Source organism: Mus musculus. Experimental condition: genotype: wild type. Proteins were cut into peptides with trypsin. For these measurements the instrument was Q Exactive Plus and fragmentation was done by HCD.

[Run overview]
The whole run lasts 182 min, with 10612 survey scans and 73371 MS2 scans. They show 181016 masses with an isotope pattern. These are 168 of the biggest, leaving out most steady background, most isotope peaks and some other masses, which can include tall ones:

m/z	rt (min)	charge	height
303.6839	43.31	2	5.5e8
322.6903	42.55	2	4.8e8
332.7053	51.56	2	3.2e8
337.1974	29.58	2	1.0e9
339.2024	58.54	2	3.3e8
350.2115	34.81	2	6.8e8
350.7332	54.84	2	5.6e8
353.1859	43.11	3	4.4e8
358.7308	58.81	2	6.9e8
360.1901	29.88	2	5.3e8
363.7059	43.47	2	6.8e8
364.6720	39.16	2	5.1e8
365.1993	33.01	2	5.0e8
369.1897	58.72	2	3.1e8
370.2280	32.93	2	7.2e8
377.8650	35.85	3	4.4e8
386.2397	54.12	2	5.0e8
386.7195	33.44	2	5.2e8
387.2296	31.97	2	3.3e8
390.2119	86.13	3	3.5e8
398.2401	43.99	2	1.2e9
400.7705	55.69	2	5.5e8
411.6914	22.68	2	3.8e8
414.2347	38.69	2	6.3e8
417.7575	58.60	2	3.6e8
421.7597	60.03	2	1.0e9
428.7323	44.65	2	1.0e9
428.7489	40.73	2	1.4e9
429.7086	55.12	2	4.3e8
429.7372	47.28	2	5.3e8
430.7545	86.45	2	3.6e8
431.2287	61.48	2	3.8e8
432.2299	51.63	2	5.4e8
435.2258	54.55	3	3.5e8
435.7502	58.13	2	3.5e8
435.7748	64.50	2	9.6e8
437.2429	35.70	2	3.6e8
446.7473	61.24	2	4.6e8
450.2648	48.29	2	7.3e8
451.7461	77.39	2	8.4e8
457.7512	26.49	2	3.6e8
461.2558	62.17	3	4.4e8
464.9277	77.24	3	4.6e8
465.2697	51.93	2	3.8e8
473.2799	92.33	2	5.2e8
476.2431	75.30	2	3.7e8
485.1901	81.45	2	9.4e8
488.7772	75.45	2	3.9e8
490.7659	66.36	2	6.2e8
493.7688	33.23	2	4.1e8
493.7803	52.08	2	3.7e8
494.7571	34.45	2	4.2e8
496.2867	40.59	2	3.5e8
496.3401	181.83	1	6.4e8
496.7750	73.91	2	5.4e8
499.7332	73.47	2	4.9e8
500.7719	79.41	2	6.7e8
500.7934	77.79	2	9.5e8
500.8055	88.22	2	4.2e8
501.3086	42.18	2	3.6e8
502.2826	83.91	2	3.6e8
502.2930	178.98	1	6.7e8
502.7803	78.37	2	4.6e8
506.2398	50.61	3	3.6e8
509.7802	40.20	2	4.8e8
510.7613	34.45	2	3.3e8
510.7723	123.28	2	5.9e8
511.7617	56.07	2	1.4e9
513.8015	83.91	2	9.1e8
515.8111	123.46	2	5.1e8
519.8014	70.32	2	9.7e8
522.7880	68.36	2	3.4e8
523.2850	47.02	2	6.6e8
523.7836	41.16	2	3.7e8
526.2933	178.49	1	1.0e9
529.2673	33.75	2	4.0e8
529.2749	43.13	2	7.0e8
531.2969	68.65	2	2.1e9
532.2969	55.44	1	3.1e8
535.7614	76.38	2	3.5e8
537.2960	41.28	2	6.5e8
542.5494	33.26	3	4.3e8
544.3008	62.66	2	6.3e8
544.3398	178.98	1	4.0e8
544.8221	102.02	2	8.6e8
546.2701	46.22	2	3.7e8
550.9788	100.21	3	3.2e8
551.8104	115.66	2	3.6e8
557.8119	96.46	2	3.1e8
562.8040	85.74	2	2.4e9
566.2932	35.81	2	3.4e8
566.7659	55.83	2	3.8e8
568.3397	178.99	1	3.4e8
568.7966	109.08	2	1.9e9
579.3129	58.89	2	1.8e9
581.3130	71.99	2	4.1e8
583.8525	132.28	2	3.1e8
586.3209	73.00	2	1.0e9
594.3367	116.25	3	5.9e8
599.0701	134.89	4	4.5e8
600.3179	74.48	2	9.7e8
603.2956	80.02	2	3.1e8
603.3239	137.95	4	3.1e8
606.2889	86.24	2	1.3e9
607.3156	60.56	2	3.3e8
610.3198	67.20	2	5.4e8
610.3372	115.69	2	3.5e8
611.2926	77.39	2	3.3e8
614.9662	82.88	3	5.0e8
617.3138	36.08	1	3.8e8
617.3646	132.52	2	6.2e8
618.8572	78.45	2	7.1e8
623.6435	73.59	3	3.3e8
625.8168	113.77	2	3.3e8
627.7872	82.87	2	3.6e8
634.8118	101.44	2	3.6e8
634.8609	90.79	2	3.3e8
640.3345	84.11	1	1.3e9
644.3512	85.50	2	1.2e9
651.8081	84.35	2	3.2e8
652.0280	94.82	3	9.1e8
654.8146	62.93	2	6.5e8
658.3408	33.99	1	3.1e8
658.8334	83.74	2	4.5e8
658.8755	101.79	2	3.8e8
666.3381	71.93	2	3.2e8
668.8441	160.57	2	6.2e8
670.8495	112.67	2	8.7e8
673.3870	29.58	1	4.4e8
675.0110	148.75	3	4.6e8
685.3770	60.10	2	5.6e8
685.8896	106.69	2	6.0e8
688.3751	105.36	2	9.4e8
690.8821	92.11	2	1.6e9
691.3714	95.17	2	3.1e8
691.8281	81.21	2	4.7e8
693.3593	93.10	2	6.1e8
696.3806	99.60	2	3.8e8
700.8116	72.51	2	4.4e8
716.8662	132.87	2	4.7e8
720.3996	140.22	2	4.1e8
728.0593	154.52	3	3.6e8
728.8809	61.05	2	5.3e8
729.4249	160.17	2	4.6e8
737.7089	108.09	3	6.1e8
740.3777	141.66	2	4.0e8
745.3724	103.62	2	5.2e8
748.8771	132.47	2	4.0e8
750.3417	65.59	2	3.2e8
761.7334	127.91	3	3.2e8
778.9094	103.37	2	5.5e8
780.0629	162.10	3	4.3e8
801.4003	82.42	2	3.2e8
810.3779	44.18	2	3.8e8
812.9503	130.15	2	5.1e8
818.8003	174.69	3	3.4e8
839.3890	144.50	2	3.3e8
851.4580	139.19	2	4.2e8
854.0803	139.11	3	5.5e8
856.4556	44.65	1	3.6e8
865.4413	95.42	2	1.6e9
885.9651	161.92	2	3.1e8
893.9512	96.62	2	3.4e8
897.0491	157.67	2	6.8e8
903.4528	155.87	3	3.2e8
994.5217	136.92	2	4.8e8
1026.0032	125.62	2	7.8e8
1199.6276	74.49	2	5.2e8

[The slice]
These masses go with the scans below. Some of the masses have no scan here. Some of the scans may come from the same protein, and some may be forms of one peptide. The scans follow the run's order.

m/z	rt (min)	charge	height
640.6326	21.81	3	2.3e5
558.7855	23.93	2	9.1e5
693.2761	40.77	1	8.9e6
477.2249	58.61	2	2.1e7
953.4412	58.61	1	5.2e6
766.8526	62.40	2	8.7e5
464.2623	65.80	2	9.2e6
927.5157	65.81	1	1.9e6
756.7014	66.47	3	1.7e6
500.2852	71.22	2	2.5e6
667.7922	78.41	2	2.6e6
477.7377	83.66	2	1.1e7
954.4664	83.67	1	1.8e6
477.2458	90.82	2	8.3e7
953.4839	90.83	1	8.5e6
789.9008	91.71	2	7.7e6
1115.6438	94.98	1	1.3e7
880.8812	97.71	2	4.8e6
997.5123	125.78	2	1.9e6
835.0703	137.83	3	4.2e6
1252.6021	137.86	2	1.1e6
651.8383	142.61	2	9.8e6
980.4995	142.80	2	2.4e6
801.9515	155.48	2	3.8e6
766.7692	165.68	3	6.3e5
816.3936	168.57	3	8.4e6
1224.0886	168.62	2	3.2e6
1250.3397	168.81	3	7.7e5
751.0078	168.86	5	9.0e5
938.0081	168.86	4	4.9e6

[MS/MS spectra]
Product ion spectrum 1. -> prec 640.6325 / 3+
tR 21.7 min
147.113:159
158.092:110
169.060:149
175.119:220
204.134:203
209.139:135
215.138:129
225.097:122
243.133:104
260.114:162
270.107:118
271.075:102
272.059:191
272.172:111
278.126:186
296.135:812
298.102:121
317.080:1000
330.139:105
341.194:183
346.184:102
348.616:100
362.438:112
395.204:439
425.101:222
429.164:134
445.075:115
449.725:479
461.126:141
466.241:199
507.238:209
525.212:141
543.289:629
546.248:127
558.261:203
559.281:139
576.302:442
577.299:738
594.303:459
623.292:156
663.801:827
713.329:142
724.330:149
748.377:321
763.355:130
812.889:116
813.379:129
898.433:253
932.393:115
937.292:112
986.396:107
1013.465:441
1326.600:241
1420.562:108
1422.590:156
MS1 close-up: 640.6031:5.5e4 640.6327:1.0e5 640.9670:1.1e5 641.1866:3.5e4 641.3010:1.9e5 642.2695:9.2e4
Best candidate: ASHVAQPSEN[+0.9840]GKDEQHGK
Confidence: 0.99
Assignments:
| m/z | ion |
|---|---|
| 147.113 | y1+ |
| 204.134 | y2+ |
| 341.194 | y3+ |
| 713.329 | y6+ |
| 898.433 | y8+ |
| 449.725 | y8++ |
| 1013.465 | y9+ |
| 507.238 | y9++ |
| 1326.600 | y12+ |
| 663.801 | y12++ |
| 763.355 | y14++ |
| 812.889 | y15++ |
| 296.135 | b3+ |
| 395.204 | b4+ |
| 466.241 | b5+ |
| 594.303 | b6+ |
| 346.184 | b7++ |
| 278.126 | b3-H2O+ |
| 225.097 | int. SH |
| 429.164 | int. PSEN[+0.9840] |

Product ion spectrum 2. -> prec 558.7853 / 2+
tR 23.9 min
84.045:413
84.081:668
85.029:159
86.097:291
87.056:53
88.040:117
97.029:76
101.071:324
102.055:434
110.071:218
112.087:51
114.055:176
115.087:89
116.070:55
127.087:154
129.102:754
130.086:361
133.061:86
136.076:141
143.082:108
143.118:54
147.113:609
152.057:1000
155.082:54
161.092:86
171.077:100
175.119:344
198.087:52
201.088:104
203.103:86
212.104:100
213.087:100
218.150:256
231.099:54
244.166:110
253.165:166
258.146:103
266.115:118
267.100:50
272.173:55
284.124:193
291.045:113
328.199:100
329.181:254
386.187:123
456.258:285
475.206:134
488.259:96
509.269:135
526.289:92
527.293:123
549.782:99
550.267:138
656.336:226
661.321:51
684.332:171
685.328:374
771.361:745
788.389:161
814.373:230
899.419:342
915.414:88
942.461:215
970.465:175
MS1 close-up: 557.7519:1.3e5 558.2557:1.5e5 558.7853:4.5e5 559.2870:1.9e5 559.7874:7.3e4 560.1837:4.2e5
Best candidate: IRADAEDQAK
Confidence: 0.99
Assignments:
| m/z | ion |
|---|---|
| 147.113 | y1+ |
| 218.150 | y2+ |
| 661.321 | y6+ |
| 456.258 | b4+ |
| 527.293 | b5+ |
| 656.336 | b6+ |
| 771.361 | b7+ |
| 386.187 | b7++ |
| 899.419 | b8+ |
| 970.465 | b9+ |
| 129.102 | y1-H2O+ |
| 130.086 | y1-NH3+ |
| 328.199 | y3-H2O+ |
| 329.181 | y3-NH3+ |
| 253.165 | b2-NH3+ |
| 942.461 | a9+ |
| 549.782 | precursor-H2O++ |
| 550.267 | precursor-NH3++ |
| 84.045 | imm. E-H2O |
| 84.081 | imm. K-NH3 |
| 86.097 | imm. L/I |
| 88.040 | imm. D |
| 101.071 | imm. Q |
| 102.055 | imm. E |
| 112.087 | imm. R-NH3 |

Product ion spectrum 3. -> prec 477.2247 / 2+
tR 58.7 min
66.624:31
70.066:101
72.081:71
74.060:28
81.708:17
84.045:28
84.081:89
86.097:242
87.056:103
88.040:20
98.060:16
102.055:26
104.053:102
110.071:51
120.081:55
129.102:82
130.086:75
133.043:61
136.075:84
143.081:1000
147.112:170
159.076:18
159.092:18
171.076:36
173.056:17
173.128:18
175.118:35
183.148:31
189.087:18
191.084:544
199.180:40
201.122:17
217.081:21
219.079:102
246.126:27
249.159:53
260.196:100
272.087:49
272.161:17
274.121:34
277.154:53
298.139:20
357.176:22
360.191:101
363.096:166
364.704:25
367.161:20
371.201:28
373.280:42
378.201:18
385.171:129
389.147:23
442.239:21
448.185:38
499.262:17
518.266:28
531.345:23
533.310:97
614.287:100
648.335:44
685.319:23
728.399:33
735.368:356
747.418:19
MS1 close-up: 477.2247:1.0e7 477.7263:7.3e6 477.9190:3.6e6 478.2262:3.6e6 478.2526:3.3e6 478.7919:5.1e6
Best candidate: SMSDC[+57.0215]LIK
Confidence: 0.99
Assignments:
| m/z | ion |
|---|---|
| 147.112 | y1+ |
| 260.196 | y2+ |
| 373.280 | y3+ |
| 533.310 | y4+ |
| 648.335 | y5+ |
| 735.368 | y6+ |
| 219.079 | b2+ |
| 129.102 | y1-H2O+ |
| 130.086 | y1-NH3+ |
| 191.084 | a2+ |
| 363.096 | int. SDC[+57.0215] |
| 389.147 | int. DC[+57.0215]L |
| 84.081 | imm. K-NH3 |
| 86.097 | imm. L/I |
| 88.040 | imm. D |
| 104.053 | imm. M |
| 133.043 | imm. C(cam) |

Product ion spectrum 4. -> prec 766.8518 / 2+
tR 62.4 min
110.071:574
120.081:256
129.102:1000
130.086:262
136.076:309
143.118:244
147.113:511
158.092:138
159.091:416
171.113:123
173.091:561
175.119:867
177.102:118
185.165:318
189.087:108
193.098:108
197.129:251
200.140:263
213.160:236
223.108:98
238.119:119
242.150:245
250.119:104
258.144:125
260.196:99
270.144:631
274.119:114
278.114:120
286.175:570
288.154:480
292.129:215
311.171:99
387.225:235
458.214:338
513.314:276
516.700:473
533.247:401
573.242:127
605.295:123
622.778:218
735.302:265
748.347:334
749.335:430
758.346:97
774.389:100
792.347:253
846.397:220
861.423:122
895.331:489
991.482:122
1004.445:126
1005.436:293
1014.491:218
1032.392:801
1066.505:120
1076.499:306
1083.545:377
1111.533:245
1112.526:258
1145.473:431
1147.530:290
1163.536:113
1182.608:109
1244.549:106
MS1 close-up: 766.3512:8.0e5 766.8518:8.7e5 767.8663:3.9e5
Best candidate: TSVVIHC[+57.0215]SDGWDR picked at isotope +1
Confidence: 0.99
Assignments:
| m/z | ion |
|---|---|
| 175.119 | y1+ |
| 533.247 | y4+ |
| 735.302 | y6+ |
| 895.331 | y7+ |
| 1032.392 | y8+ |
| 516.700 | y8++ |
| 1145.473 | y9+ |
| 573.242 | y9++ |
| 1244.549 | y10+ |
| 622.778 | y10++ |
| 189.087 | b2+ |
| 288.154 | b3+ |
| 387.225 | b4+ |
| 158.092 | y1-NH3+ |
| 458.214 | y3-H2O+ |
| 270.144 | b3-H2O+ |
| 286.175 | int. SVV |
| 110.071 | imm. H |
| 159.091 | imm. W |

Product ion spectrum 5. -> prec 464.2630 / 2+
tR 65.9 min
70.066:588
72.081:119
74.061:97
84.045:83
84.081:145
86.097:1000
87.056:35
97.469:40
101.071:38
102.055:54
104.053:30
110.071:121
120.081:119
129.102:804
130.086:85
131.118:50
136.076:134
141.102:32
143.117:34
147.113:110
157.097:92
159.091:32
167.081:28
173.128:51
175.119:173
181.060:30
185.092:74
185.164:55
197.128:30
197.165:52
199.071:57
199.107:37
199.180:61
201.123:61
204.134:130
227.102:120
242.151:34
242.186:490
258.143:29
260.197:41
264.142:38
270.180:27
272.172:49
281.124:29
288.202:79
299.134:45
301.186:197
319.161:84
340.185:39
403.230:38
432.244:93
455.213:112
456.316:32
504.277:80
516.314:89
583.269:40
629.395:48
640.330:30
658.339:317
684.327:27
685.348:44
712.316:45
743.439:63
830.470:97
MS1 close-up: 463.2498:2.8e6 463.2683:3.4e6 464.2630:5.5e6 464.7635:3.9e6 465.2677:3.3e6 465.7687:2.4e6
Best candidate: PSNILLDR
Confidence: 0.85
Assignments:
| m/z | ion |
|---|---|
| 175.119 | y1+ |
| 403.230 | y3+ |
| 516.314 | y4+ |
| 629.395 | y5+ |
| 743.439 | y6+ |
| 830.470 | y7+ |
| 185.092 | b2+ |
| 299.134 | b3+ |
| 167.081 | b2-H2O+ |
| 281.124 | b3-H2O+ |
| 157.097 | a2+ |
| 70.066 | imm. P |
| 86.097 | imm. L/I |
| 87.056 | imm. N |

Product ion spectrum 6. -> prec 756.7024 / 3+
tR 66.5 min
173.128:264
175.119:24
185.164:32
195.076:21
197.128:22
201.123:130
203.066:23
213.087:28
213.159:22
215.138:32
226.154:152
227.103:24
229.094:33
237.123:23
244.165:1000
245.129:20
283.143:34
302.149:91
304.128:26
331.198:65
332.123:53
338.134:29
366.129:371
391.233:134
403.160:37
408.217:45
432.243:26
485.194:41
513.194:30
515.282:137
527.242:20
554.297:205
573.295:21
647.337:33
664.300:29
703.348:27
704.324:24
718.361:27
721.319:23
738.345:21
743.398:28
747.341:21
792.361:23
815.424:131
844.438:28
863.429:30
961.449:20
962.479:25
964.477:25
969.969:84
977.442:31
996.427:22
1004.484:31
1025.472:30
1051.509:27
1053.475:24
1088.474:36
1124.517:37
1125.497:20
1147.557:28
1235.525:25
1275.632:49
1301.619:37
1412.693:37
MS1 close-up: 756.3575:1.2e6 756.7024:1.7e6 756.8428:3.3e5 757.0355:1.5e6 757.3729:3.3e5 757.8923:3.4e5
Best candidate: SLEPSENVHGAGGAFPASQTPSK
Confidence: 0.98
Assignments:
| m/z | ion |
|---|---|
| 331.198 | y3+ |
| 432.243 | y4+ |
| 647.337 | y6+ |
| 718.361 | y7+ |
| 815.424 | y8+ |
| 408.217 | y8++ |
| 962.479 | y9+ |
| 1147.557 | y12+ |
| 1275.632 | y14+ |
| 1412.693 | y15+ |
| 969.969 | y20++ |
| 201.123 | b2+ |
| 961.449 | y20-NH3++ |
| 1025.472 | y21-H2O++ |
| 173.128 | a2+ |
| 527.242 | int. PSENV |
| 664.300 | int. PSENVH |

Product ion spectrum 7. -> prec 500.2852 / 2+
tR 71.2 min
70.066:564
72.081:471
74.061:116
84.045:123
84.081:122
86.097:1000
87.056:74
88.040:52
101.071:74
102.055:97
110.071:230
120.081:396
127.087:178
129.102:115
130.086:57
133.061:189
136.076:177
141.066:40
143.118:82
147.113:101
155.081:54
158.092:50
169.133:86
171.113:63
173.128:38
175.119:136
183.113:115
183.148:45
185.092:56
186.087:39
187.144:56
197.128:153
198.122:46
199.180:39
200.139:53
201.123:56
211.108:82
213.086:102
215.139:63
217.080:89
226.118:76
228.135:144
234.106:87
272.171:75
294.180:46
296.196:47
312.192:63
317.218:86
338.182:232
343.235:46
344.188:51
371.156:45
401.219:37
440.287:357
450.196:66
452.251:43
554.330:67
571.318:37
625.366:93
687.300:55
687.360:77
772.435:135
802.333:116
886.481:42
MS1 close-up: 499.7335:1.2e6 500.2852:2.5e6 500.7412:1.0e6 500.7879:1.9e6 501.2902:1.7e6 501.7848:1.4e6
Best candidate: LNFANPPVK
Confidence: 0.99
Assignments:
| m/z | ion |
|---|---|
| 147.113 | y1+ |
| 343.235 | y3+ |
| 440.287 | y4+ |
| 554.330 | y5+ |
| 625.366 | y6+ |
| 772.435 | y7+ |
| 886.481 | y8+ |
| 228.135 | b2+ |
| 129.102 | y1-H2O+ |
| 130.086 | y1-NH3+ |
| 211.108 | b2-NH3+ |
| 200.139 | a2+ |
| 158.092 | int. AN-CO |
| 169.133 | int. PV-CO |
| 186.087 | int. AN |
| 197.128 | int. PV |
| 294.180 | int. PPV |
| 70.066 | imm. P |
| 72.081 | imm. V |
| 84.081 | imm. K-NH3 |
| 86.097 | imm. L/I |
| 87.056 | imm. N |
| 120.081 | imm. F |

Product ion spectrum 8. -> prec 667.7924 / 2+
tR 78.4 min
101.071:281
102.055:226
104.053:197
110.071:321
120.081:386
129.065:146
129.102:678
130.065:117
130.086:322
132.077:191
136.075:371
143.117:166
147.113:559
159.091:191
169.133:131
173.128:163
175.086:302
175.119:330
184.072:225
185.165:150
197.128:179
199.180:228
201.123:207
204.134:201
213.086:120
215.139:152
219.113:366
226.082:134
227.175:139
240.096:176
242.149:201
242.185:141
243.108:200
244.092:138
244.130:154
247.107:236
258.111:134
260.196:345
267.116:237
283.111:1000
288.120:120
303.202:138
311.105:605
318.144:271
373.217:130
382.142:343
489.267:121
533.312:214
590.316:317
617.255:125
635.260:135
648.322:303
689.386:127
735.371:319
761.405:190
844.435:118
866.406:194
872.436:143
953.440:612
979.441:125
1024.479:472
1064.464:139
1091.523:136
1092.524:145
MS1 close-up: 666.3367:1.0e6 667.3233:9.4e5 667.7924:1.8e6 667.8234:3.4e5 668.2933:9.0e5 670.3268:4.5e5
Compared with scan 3, the neutral mass is about 381.14 Da heavier. Shared peaks include that scan's y1+, y2+, y4+ and y6+.
Best candidate: M[+15.9949]YASMSDC[+57.0215]LIK
Confidence: 0.99
Assignments:
| m/z | ion |
|---|---|
| 147.113 | y1+ |
| 260.196 | y2+ |
| 533.312 | y4+ |
| 735.371 | y6+ |
| 866.406 | y7+ |
| 953.440 | y8+ |
| 1024.479 | y9+ |
| 311.105 | b2+ |
| 382.142 | b3+ |
| 129.102 | y1-H2O+ |
| 130.086 | y1-NH3+ |
| 242.185 | y2-H2O+ |
| 247.107 | b2-CH4SO+ |
| 318.144 | b3-CH4SO+ |
| 283.111 | a2+ |
| 104.053 | imm. M |
| 136.075 | imm. Y |

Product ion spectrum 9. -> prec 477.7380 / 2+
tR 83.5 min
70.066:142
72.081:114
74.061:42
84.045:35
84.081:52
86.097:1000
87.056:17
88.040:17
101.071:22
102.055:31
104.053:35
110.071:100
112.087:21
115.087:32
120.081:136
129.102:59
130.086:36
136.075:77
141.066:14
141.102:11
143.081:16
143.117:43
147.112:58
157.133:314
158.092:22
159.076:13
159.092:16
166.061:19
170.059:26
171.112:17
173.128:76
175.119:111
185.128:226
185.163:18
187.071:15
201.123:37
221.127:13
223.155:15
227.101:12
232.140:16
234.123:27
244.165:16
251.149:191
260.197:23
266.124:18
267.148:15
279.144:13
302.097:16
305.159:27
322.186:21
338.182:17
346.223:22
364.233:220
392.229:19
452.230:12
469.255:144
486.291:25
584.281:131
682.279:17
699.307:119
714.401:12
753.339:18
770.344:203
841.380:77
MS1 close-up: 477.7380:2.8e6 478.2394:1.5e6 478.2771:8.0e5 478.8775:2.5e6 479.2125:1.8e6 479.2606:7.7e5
Best candidate: LAAN[+0.9840]DFFR
Confidence: 0.99
Assignments:
| m/z | ion |
|---|---|
| 175.119 | y1+ |
| 322.186 | y2+ |
| 469.255 | y3+ |
| 584.281 | y4+ |
| 699.307 | y5+ |
| 770.344 | y6+ |
| 841.380 | y7+ |
| 185.128 | b2+ |
| 158.092 | y1-NH3+ |
| 305.159 | y2-NH3+ |
| 452.230 | y3-NH3+ |
| 682.279 | y5-NH3+ |
| 157.133 | a2+ |
| 115.087 | int. AA-CO |
| 143.081 | int. AA |
| 159.076 | int. AN[+0.9840]-CO |
| 187.071 | int. AN[+0.9840] |
| 302.097 | int. AN[+0.9840]D |
| 86.097 | imm. L/I |
| 88.040 | imm. D |
| 112.087 | imm. R-NH3 |
| 120.081 | imm. F |

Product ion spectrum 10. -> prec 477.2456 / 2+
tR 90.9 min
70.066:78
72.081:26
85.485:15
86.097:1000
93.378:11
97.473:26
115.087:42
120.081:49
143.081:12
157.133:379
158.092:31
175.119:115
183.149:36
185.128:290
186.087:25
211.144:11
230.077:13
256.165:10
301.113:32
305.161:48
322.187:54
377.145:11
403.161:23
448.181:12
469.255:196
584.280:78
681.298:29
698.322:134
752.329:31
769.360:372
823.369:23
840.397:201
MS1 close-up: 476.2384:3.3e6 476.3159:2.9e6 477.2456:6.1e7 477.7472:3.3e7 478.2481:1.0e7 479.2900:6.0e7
Compared with scan 9, the neutral mass is about 0.98 Da lighter. Shared peaks include scan 9's b2+, y1+, y2+, y3+ and y4+. Moved by the same mass: scan 9's y5+ to 698.322, y6+ to 769.360, y7+ to 840.397.
Best candidate: LAANDFFR
Confidence: 0.99
Assignments:
| m/z | ion |
|---|---|
| 175.119 | y1+ |
| 322.187 | y2+ |
| 469.255 | y3+ |
| 584.280 | y4+ |
| 698.322 | y5+ |
| 769.360 | y6+ |
| 840.397 | y7+ |
| 185.128 | b2+ |
| 256.165 | b3+ |
| 158.092 | y1-NH3+ |
| 305.161 | y2-NH3+ |
| 681.298 | y5-NH3+ |
| 752.329 | y6-NH3+ |
| 823.369 | y7-NH3+ |
| 157.133 | a2+ |
| 115.087 | int. AA-CO |
| 143.081 | int. AA |
| 186.087 | int. AN |
| 230.077 | int. ND |
| 301.113 | int. AND |
| 377.145 | int. NDF |
| 448.181 | int. ANDF |
| 86.097 | imm. L/I |
| 120.081 | imm. F |

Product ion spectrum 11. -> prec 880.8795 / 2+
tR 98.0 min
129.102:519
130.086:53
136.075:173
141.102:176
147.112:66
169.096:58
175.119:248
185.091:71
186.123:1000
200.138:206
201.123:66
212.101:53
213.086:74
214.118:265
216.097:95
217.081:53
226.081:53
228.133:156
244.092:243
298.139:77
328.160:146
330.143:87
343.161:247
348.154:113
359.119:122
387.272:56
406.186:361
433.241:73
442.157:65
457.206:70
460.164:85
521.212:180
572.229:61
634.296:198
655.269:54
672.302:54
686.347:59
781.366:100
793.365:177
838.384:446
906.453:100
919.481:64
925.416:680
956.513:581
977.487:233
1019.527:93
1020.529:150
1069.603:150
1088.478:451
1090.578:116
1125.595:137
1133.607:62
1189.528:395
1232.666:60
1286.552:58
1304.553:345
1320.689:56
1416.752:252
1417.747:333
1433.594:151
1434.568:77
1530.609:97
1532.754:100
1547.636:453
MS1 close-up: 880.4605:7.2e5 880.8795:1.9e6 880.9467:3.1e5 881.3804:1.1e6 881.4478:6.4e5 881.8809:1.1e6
Best candidate: [+57.0215]-GVNEDTYSGFLDC[+57.0215]AR
Confidence: 0.70
Assignments:
| m/z | ion |
|---|---|
| 175.119 | y1+ |
| 406.186 | y3+ |
| 521.212 | y4+ |
| 634.296 | y5+ |
| 781.366 | y6+ |
| 838.384 | y7+ |
| 925.416 | y8+ |
| 1088.478 | y9+ |
| 1189.528 | y10+ |
| 1304.553 | y11+ |
| 1433.594 | y12+ |
| 1547.636 | y13+ |
| 214.118 | b2+ |
| 328.160 | b3+ |
| 457.206 | b4+ |
| 572.229 | b5+ |
| 1286.552 | y11-H2O+ |
| 1530.609 | y13-NH3+ |
| 655.269 | b6-H2O+ |
| 186.123 | a2+ |
| 216.097 | int. NE-CO |
| 217.081 | int. DT |
| 226.081 | int. NE-H2O |
| 244.092 | int. NE |
| 343.161 | int. VNE |
| 359.119 | int. NED |
| 460.164 | int. NEDT |
| 136.075 | imm. Y |

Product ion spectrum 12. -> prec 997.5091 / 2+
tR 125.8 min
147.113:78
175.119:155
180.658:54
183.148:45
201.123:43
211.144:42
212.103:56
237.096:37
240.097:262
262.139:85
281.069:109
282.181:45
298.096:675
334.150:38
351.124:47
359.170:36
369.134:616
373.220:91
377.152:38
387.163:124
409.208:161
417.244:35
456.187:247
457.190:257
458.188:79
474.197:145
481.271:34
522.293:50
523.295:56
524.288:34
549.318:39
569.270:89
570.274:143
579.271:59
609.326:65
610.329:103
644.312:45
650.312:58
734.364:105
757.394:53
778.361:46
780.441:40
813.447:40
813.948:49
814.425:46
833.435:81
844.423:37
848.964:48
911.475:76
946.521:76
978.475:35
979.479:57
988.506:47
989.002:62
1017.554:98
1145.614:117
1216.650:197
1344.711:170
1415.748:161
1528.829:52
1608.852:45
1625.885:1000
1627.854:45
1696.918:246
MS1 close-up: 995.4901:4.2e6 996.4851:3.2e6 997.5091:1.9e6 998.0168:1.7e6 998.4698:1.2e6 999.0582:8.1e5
Best candidate: C[+57.0215]HAPLAQAQALVTSELER
Confidence: 0.99
Assignments:
| m/z | ion |
|---|---|
| 175.119 | y1+ |
| 417.244 | y3+ |
| 734.364 | y6+ |
| 833.435 | y7+ |
| 946.521 | y8+ |
| 1017.554 | y9+ |
| 1145.614 | y10+ |
| 1216.650 | y11+ |
| 1344.711 | y12+ |
| 1415.748 | y13+ |
| 1528.829 | y14+ |
| 1625.885 | y15+ |
| 813.447 | y15++ |
| 1696.918 | y16+ |
| 848.964 | y16++ |
| 298.096 | b2+ |
| 369.134 | b3+ |
| 579.271 | b5+ |
| 650.312 | b6+ |
| 778.361 | b7+ |
| 1608.852 | y15-NH3+ |
| 351.124 | b3-H2O+ |
| 988.506 | precursor-H2O++ |
| 989.002 | precursor-NH3++ |
| 183.148 | int. PL-CO |
| 201.123 | int. VT |
| 211.144 | int. PL |
| 282.181 | int. APL |
| 813.948 | y15++ isotope |

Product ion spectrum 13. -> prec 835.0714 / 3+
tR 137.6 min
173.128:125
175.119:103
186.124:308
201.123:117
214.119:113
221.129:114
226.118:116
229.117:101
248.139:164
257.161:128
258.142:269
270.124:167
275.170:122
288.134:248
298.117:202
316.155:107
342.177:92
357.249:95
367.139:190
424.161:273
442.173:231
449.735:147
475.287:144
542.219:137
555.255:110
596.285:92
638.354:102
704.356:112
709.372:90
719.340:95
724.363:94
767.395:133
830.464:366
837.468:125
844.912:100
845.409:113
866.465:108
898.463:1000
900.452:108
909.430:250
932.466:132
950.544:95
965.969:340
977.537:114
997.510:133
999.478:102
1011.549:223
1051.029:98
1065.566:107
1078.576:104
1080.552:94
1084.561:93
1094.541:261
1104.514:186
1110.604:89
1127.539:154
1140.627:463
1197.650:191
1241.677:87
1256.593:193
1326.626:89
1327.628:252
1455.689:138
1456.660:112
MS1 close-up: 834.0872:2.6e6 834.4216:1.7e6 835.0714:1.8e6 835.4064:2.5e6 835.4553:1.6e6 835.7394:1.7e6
Best candidate: EWSGLLEELARN[+0.9840]GDIDNDTVQK
Confidence: 0.85
Assignments:
| m/z | ion |
|---|---|
| 275.170 | y2+ |
| 475.287 | y4+ |
| 704.356 | y6+ |
| 932.466 | y8+ |
| 1104.514 | y10+ |
| 844.912 | y15++ |
| 909.430 | y16++ |
| 965.969 | y17++ |
| 1051.029 | y19++ |
| 1094.541 | y20++ |
| 257.161 | y2-H2O+ |
| 258.142 | y2-NH3+ |
| 298.117 | b2-H2O+ |
| 442.173 | b4-H2O+ |
| 555.255 | b5-H2O+ |
| 288.134 | a2+ |
| 845.409 | y15++ isotope |

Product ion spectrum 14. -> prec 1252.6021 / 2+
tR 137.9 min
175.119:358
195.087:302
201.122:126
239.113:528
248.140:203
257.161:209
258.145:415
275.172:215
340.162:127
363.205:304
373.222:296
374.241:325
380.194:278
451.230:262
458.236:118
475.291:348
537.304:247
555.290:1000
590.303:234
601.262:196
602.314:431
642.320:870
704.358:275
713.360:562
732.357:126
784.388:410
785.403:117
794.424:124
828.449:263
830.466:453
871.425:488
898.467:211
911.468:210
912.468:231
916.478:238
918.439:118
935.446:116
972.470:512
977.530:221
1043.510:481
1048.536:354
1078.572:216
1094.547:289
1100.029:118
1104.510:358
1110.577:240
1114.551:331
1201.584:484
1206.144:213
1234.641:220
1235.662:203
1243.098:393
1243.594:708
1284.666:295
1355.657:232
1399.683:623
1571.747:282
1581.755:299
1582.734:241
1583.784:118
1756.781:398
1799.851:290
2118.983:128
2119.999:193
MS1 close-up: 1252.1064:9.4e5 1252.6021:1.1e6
Best candidate: EWSGLLEELARN[+0.9840]GDIDNDTVQK picked at isotope +1
Confidence: 0.80
Assignments:
| m/z | ion |
|---|---|
| 275.172 | y2+ |
| 374.241 | y3+ |
| 475.291 | y4+ |
| 590.303 | y5+ |
| 704.358 | y6+ |
| 1104.510 | y10+ |
| 1094.547 | y20++ |
| 1284.666 | b11+ |
| 1399.683 | b12+ |
| 1571.747 | b14+ |
| 1799.851 | b16+ |
| 257.161 | y2-H2O+ |
| 258.145 | y2-NH3+ |
| 601.262 | y11-H2O++ |
| 1243.098 | precursor-H2O++ |
| 1243.594 | precursor-NH3++ |

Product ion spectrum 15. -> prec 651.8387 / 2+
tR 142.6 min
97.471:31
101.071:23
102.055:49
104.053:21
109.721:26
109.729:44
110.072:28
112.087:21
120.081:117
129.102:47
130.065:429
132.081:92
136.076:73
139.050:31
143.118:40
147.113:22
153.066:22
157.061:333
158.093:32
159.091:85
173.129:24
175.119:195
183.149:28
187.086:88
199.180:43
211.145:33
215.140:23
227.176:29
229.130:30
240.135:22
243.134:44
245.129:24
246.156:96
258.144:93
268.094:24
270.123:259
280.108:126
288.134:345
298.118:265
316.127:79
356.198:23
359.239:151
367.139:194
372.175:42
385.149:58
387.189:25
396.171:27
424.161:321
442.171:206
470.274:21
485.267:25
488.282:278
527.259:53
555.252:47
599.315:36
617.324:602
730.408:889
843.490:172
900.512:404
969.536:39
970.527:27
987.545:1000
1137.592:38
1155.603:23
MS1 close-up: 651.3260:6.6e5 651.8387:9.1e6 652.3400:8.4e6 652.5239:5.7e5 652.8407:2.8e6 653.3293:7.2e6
Best candidate: EWSGLLEELAR
Confidence: 0.99
Assignments:
| m/z | ion |
|---|---|
| 175.119 | y1+ |
| 246.156 | y2+ |
| 359.239 | y3+ |
| 488.282 | y4+ |
| 617.324 | y5+ |
| 730.408 | y6+ |
| 843.490 | y7+ |
| 900.512 | y8+ |
| 987.545 | y9+ |
| 316.127 | b2+ |
| 158.093 | y1-NH3+ |
| 229.130 | y2-NH3+ |
| 470.274 | y4-H2O+ |
| 599.315 | y5-H2O+ |
| 969.536 | y9-H2O+ |
| 970.527 | y9-NH3+ |
| 485.267 | y9-H2O++ |
| 1155.603 | y10-H2O+ |
| 298.118 | b2-H2O+ |
| 385.149 | b3-H2O+ |
| 442.171 | b4-H2O+ |
| 555.252 | b5-H2O+ |
| 102.055 | a1+ |
| 288.134 | a2+ |
| 199.180 | int. LL-CO |
| 215.140 | int. LE-CO |
| 227.176 | int. LL |
| 240.135 | int. SGL-H2O |
| 243.134 | int. LE |
| 258.144 | int. SGL |
| 372.175 | int. LEE |
| 112.087 | imm. R-NH3 |
| 159.091 | imm. W |

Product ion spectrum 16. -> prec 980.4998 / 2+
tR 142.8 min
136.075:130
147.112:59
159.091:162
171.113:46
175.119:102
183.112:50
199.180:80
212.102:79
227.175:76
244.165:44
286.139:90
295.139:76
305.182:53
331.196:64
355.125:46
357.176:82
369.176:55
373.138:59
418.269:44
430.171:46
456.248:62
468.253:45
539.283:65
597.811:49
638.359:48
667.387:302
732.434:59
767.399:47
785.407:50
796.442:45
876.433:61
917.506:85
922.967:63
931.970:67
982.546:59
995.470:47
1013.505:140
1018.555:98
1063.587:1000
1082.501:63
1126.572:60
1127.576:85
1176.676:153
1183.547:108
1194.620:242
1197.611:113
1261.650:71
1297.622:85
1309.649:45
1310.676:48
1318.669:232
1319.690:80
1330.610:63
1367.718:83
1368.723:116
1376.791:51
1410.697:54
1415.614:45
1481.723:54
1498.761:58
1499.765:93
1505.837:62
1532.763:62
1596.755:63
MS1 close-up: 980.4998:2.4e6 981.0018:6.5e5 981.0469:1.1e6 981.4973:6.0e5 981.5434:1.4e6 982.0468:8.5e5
Best candidate: IGWADVGGWTGQGGSILGTK
Confidence: 0.99
Assignments:
| m/z | ion |
|---|---|
| 147.112 | y1+ |
| 305.182 | y3+ |
| 418.269 | y4+ |
| 732.434 | y8+ |
| 917.506 | y10+ |
| 1018.555 | y11+ |
| 1261.650 | y13+ |
| 1318.669 | y14+ |
| 1532.763 | y16+ |
| 171.113 | b2+ |
| 1082.501 | b11-H2O+ |
| 159.091 | imm. W |

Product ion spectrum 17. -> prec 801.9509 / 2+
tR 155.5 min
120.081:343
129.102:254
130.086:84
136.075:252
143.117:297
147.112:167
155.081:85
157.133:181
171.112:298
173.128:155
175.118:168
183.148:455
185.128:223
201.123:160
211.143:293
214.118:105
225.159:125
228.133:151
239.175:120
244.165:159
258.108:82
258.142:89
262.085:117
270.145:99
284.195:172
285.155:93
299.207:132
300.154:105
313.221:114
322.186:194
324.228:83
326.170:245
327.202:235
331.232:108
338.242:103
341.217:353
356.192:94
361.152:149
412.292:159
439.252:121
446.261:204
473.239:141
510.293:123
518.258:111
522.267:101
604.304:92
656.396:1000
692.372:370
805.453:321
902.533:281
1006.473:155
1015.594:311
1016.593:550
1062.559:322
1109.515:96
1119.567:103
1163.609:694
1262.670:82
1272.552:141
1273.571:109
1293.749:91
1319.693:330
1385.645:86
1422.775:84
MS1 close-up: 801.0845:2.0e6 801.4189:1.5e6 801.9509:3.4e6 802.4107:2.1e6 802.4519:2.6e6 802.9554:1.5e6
Best candidate: GLIGVTC[+57.0215]VFPIDLAK
Confidence: 0.99
Assignments:
| m/z | ion |
|---|---|
| 147.112 | y1+ |
| 331.232 | y3+ |
| 446.261 | y4+ |
| 656.396 | y6+ |
| 902.533 | y8+ |
| 1062.559 | y9+ |
| 1163.609 | y10+ |
| 1262.670 | y11+ |
| 1319.693 | y12+ |
| 171.112 | b2+ |
| 284.195 | b3+ |
| 341.217 | b4+ |
| 129.102 | y1-H2O+ |
| 130.086 | y1-NH3+ |
| 201.123 | y2-NH3+ |
| 313.221 | y3-H2O+ |
| 143.117 | a2+ |
| 258.142 | int. GVT |
| 300.154 | int. DLA |
| 326.170 | int. PID |
| 361.152 | int. VTC[+57.0215] |
| 439.252 | int. PIDL |
| 473.239 | int. FPID |
| 510.293 | int. PIDLA |
| 120.081 | imm. F |

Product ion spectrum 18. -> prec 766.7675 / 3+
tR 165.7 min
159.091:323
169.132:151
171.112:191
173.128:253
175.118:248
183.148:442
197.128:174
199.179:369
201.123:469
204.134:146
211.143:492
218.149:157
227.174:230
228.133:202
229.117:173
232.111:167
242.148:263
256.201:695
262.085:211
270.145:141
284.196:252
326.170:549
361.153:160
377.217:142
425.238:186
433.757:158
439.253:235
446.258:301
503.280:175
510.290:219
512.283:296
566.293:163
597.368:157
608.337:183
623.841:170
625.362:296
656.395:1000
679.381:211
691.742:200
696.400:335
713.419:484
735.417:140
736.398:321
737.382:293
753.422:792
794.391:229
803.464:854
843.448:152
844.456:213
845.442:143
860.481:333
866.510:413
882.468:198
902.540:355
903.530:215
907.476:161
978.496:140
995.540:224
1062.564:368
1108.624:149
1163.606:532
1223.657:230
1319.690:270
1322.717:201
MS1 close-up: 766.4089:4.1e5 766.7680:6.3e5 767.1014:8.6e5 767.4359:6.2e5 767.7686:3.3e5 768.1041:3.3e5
Against scan 17, this peptide measures about 695.39 Da heavier. Shared peaks include that scan's y4+, y6+, y8+, y9+, y10+ and y12+. Shifted by that mass: scan 17's b2+ to 866.510 (b9+ here).
Best candidate: [+57.0215]-LINGGIAGLIGVTC[+57.0215]VFPIDLAK
Confidence: 0.75
Assignments:
| m/z | ion |
|---|---|
| 218.149 | y2+ |
| 446.258 | y4+ |
| 656.395 | y6+ |
| 803.464 | y7+ |
| 902.540 | y8+ |
| 1062.564 | y9+ |
| 1163.606 | y10+ |
| 1319.690 | y12+ |
| 171.112 | b1+ |
| 284.196 | b2+ |
| 512.283 | b5+ |
| 625.362 | b6+ |
| 696.400 | b7+ |
| 753.422 | b8+ |
| 866.510 | b9+ |
| 201.123 | y2-NH3+ |
| 608.337 | b6-NH3+ |
| 679.381 | b7-NH3+ |
| 735.417 | b8-H2O+ |
| 736.398 | b8-NH3+ |
| 256.201 | a2+ |
| 597.368 | a6+ |
| 183.148 | int. PI-CO |
| 199.179 | int. LI-CO |
| 211.143 | int. PI |
| 227.174 | int. LI |
| 228.133 | int. IN |
| 229.117 | int. ID |
| 242.148 | int. GIA |
| 262.085 | int. TC[+57.0215] |
| 326.170 | int. PID |
| 361.153 | int. VTC[+57.0215] |
| 439.253 | int. PIDL |
| 510.290 | int. PIDLA |

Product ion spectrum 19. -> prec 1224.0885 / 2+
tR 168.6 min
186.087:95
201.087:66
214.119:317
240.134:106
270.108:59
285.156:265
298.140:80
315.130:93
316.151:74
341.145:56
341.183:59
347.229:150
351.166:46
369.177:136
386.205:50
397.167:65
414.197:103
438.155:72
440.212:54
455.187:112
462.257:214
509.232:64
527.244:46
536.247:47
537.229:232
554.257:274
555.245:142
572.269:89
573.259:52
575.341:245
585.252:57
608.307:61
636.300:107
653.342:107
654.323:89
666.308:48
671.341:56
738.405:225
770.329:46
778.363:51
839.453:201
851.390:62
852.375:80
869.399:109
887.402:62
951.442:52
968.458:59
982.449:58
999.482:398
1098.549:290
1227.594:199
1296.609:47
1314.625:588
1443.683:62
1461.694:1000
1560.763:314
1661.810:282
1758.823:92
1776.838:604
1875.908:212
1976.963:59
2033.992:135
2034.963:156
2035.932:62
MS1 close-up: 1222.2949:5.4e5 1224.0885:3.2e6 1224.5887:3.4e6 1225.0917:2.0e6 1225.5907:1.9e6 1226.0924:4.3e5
Best candidate: VNAEGTVDTVFSEVC[+57.0215]TYLDSLK
Confidence: 0.99
Assignments:
| m/z | ion |
|---|---|
| 347.229 | y3+ |
| 462.257 | y4+ |
| 575.341 | y5+ |
| 738.405 | y6+ |
| 839.453 | y7+ |
| 999.482 | y8+ |
| 1098.549 | y9+ |
| 1227.594 | y10+ |
| 1314.625 | y11+ |
| 1461.694 | y12+ |
| 1560.763 | y13+ |
| 1661.810 | y14+ |
| 1776.838 | y15+ |
| 1875.908 | y16+ |
| 1976.963 | y17+ |
| 2033.992 | y18+ |
| 214.119 | b2+ |
| 285.156 | b3+ |
| 414.197 | b4+ |
| 572.269 | b6+ |
| 671.341 | b7+ |
| 982.449 | y8-NH3+ |
| 1296.609 | y11-H2O+ |
| 1443.683 | y12-H2O+ |
| 1758.823 | y15-H2O+ |
| 554.257 | b6-H2O+ |
| 555.245 | b6-NH3+ |
| 869.399 | b9-H2O+ |
| 386.205 | a4+ |
| 186.087 | int. NA |
| 201.087 | int. AE |
| 298.140 | int. TVD-H2O |
| 315.130 | int. NAE |
| 316.151 | int. TVD |

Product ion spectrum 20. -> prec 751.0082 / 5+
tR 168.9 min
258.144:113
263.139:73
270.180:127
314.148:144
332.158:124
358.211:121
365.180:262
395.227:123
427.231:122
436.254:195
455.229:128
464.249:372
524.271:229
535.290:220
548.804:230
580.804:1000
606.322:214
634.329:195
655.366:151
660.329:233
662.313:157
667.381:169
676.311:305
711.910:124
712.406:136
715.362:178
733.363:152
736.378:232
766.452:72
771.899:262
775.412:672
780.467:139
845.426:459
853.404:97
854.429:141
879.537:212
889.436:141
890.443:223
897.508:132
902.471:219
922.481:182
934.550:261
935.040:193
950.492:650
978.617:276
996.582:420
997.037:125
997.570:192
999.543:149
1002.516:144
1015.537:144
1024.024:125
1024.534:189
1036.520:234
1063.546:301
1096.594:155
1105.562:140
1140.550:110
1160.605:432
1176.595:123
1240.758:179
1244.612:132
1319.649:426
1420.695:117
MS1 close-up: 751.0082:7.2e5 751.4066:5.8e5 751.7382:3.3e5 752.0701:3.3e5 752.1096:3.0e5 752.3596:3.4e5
Best candidate: GLGATLLRDVPFSIVYFPLFANLNQLGRPSSEEK picked at isotope +2
Confidence: 0.90
Assignments:
| m/z | ion |
|---|---|
| 676.311 | y6+ |
| 889.436 | y8+ |
| 1002.516 | y9+ |
| 1244.612 | y11+ |
| 736.378 | y13++ |
| 771.899 | y14++ |
| 845.426 | y15++ |
| 950.492 | y17++ |
| 1024.024 | y18++ |
| 1105.562 | y19++ |
| 897.508 | b9+ |
| 996.582 | b10+ |
| 258.144 | y2-H2O+ |
| 655.366 | b13-H2O++ |
| 711.910 | b14-H2O++ |
| 712.406 | b14-NH3++ |
| 314.148 | int. PFS-H2O |
| 332.158 | int. PFS |
| 358.211 | int. FPL |
| 890.443 | y8+ isotope |
| 1024.534 | y18++ isotope |

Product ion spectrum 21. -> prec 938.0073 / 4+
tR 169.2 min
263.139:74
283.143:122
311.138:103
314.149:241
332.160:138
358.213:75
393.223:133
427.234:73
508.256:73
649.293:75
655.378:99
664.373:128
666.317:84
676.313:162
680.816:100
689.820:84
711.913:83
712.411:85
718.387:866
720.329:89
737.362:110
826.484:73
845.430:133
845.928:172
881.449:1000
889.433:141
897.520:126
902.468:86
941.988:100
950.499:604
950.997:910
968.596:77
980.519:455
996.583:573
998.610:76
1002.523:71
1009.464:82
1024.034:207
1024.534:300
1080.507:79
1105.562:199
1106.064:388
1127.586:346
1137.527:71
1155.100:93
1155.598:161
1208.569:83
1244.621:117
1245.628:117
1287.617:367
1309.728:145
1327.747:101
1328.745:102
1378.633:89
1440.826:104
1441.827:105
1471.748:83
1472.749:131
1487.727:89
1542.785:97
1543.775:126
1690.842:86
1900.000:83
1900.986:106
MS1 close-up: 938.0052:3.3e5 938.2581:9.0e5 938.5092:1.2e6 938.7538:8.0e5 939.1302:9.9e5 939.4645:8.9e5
Best candidate: GLGATLLRDVPFSIVYFPLFANLNQLGRPSSEEK
Confidence: 0.90
Assignments:
| m/z | ion |
|---|---|
| 676.313 | y6+ |
| 889.433 | y8+ |
| 1002.523 | y9+ |
| 1244.621 | y11+ |
| 1471.748 | y13+ |
| 1542.785 | y14+ |
| 845.430 | y15++ |
| 1900.000 | y17+ |
| 950.499 | y17++ |
| 1024.034 | y18++ |
| 1105.562 | y19++ |
| 1155.100 | y20++ |
| 897.520 | b9+ |
| 996.583 | b10+ |
| 1327.747 | b13+ |
| 664.373 | b13++ |
| 1440.826 | b14+ |
| 941.988 | y17-NH3++ |
| 1309.728 | b13-H2O+ |
| 711.913 | b14-H2O++ |
| 314.149 | int. PFS-H2O |
| 332.160 | int. PFS |
| 358.213 | int. FPL |
| 712.411 | b14-H2O++ isotope |
| 845.928 | y15++ isotope |
| 950.997 | y17++ isotope |
| 1024.534 | y18++ isotope |
| 1106.064 | y19++ isotope |
| 1155.598 | y20++ isotope |
| 1245.628 | y11+ isotope |
| 1328.745 | b13+ isotope |
| 1441.827 | b14+ isotope |
| 1472.749 | y13+ isotope |

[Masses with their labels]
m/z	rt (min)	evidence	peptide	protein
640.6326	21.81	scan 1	ASHVAQPSEN[+0.9840]GKDEQHGK	Mboat2
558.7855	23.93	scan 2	IRADAEDQAK	Slc13a3
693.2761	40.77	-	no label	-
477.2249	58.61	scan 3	SMSDC[+57.0215]LIK	Slc25a22
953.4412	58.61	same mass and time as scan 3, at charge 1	SMSDC[+57.0215]LIK	Slc25a22
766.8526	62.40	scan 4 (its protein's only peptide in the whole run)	TSVVIHC[+57.0215]SDGWDR picked at isotope +1	Mtmr1 (rests on one peptide)
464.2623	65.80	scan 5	PSNILLDR	Map2k4
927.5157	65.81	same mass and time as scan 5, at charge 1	PSNILLDR	Map2k4
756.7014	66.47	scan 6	SLEPSENVHGAGGAFPASQTPSK	Src
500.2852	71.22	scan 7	LNFANPPVK	Map2k4
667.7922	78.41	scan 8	M[+15.9949]YASMSDC[+57.0215]LIK	Slc25a22
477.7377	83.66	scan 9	LAAN[+0.9840]DFFR	Slc25a22
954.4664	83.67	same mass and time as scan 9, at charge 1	LAAN[+0.9840]DFFR	Slc25a22
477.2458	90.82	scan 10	LAANDFFR	Slc25a22
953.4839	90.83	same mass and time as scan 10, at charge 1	LAANDFFR	Slc25a22
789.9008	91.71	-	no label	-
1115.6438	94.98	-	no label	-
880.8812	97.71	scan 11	[+57.0215]-GVNEDTYSGFLDC[+57.0215]AR (uncertain)	Slc25a22, if the peptide is right
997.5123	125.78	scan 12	C[+57.0215]HAPLAQAQALVTSELER	Fam136a
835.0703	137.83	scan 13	EWSGLLEELARN[+0.9840]GDIDNDTVQK	Pfkp
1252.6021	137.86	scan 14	EWSGLLEELARN[+0.9840]GDIDNDTVQK picked at isotope +1 (uncertain)	Pfkp, if the peptide is right
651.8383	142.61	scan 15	EWSGLLEELAR	Pfkp
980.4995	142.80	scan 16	IGWADVGGWTGQGGSILGTK	Pfkp
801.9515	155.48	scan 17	GLIGVTC[+57.0215]VFPIDLAK	Slc25a22
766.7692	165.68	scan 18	[+57.0215]-LINGGIAGLIGVTC[+57.0215]VFPIDLAK (uncertain)	Slc25a22, if the peptide is right
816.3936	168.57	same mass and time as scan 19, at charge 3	VNAEGTVDTVFSEVC[+57.0215]TYLDSLK	Ak1
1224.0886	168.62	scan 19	VNAEGTVDTVFSEVC[+57.0215]TYLDSLK	Ak1
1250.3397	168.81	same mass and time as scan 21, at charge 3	GLGATLLRDVPFSIVYFPLFANLNQLGRPSSEEK	Slc25a22
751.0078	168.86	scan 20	GLGATLLRDVPFSIVYFPLFANLNQLGRPSSEEK picked at isotope +2	Slc25a22
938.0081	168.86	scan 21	GLGATLLRDVPFSIVYFPLFANLNQLGRPSSEEK	Slc25a22

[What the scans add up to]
- Scans 3, 8, 9, 10, 17, 20 and 21: 5 peptides of Mitochondrial glutamate carrier 1 (Slc25a22, Q9D6M3). These scans cover residues 19-33, 45-55, 84-91 and 189-222 of its 323 residues. Scans 11 and 18 may belong here too.
- Scans 5 and 7: 2 peptides of Dual specificity mitogen-activated protein kinase kinase 4 (Map2k4, P47809). These scans cover residues 44-52 and 230-237 of its 397 residues.
- Scans 13, 15 and 16: 3 peptides of ATP-dependent 6-phosphofructokinase, platelet type (Pfkp, Q9WUA3). These scans cover residues 139-160 and 460-479 of its 784 residues. Scan 14 may belong here too.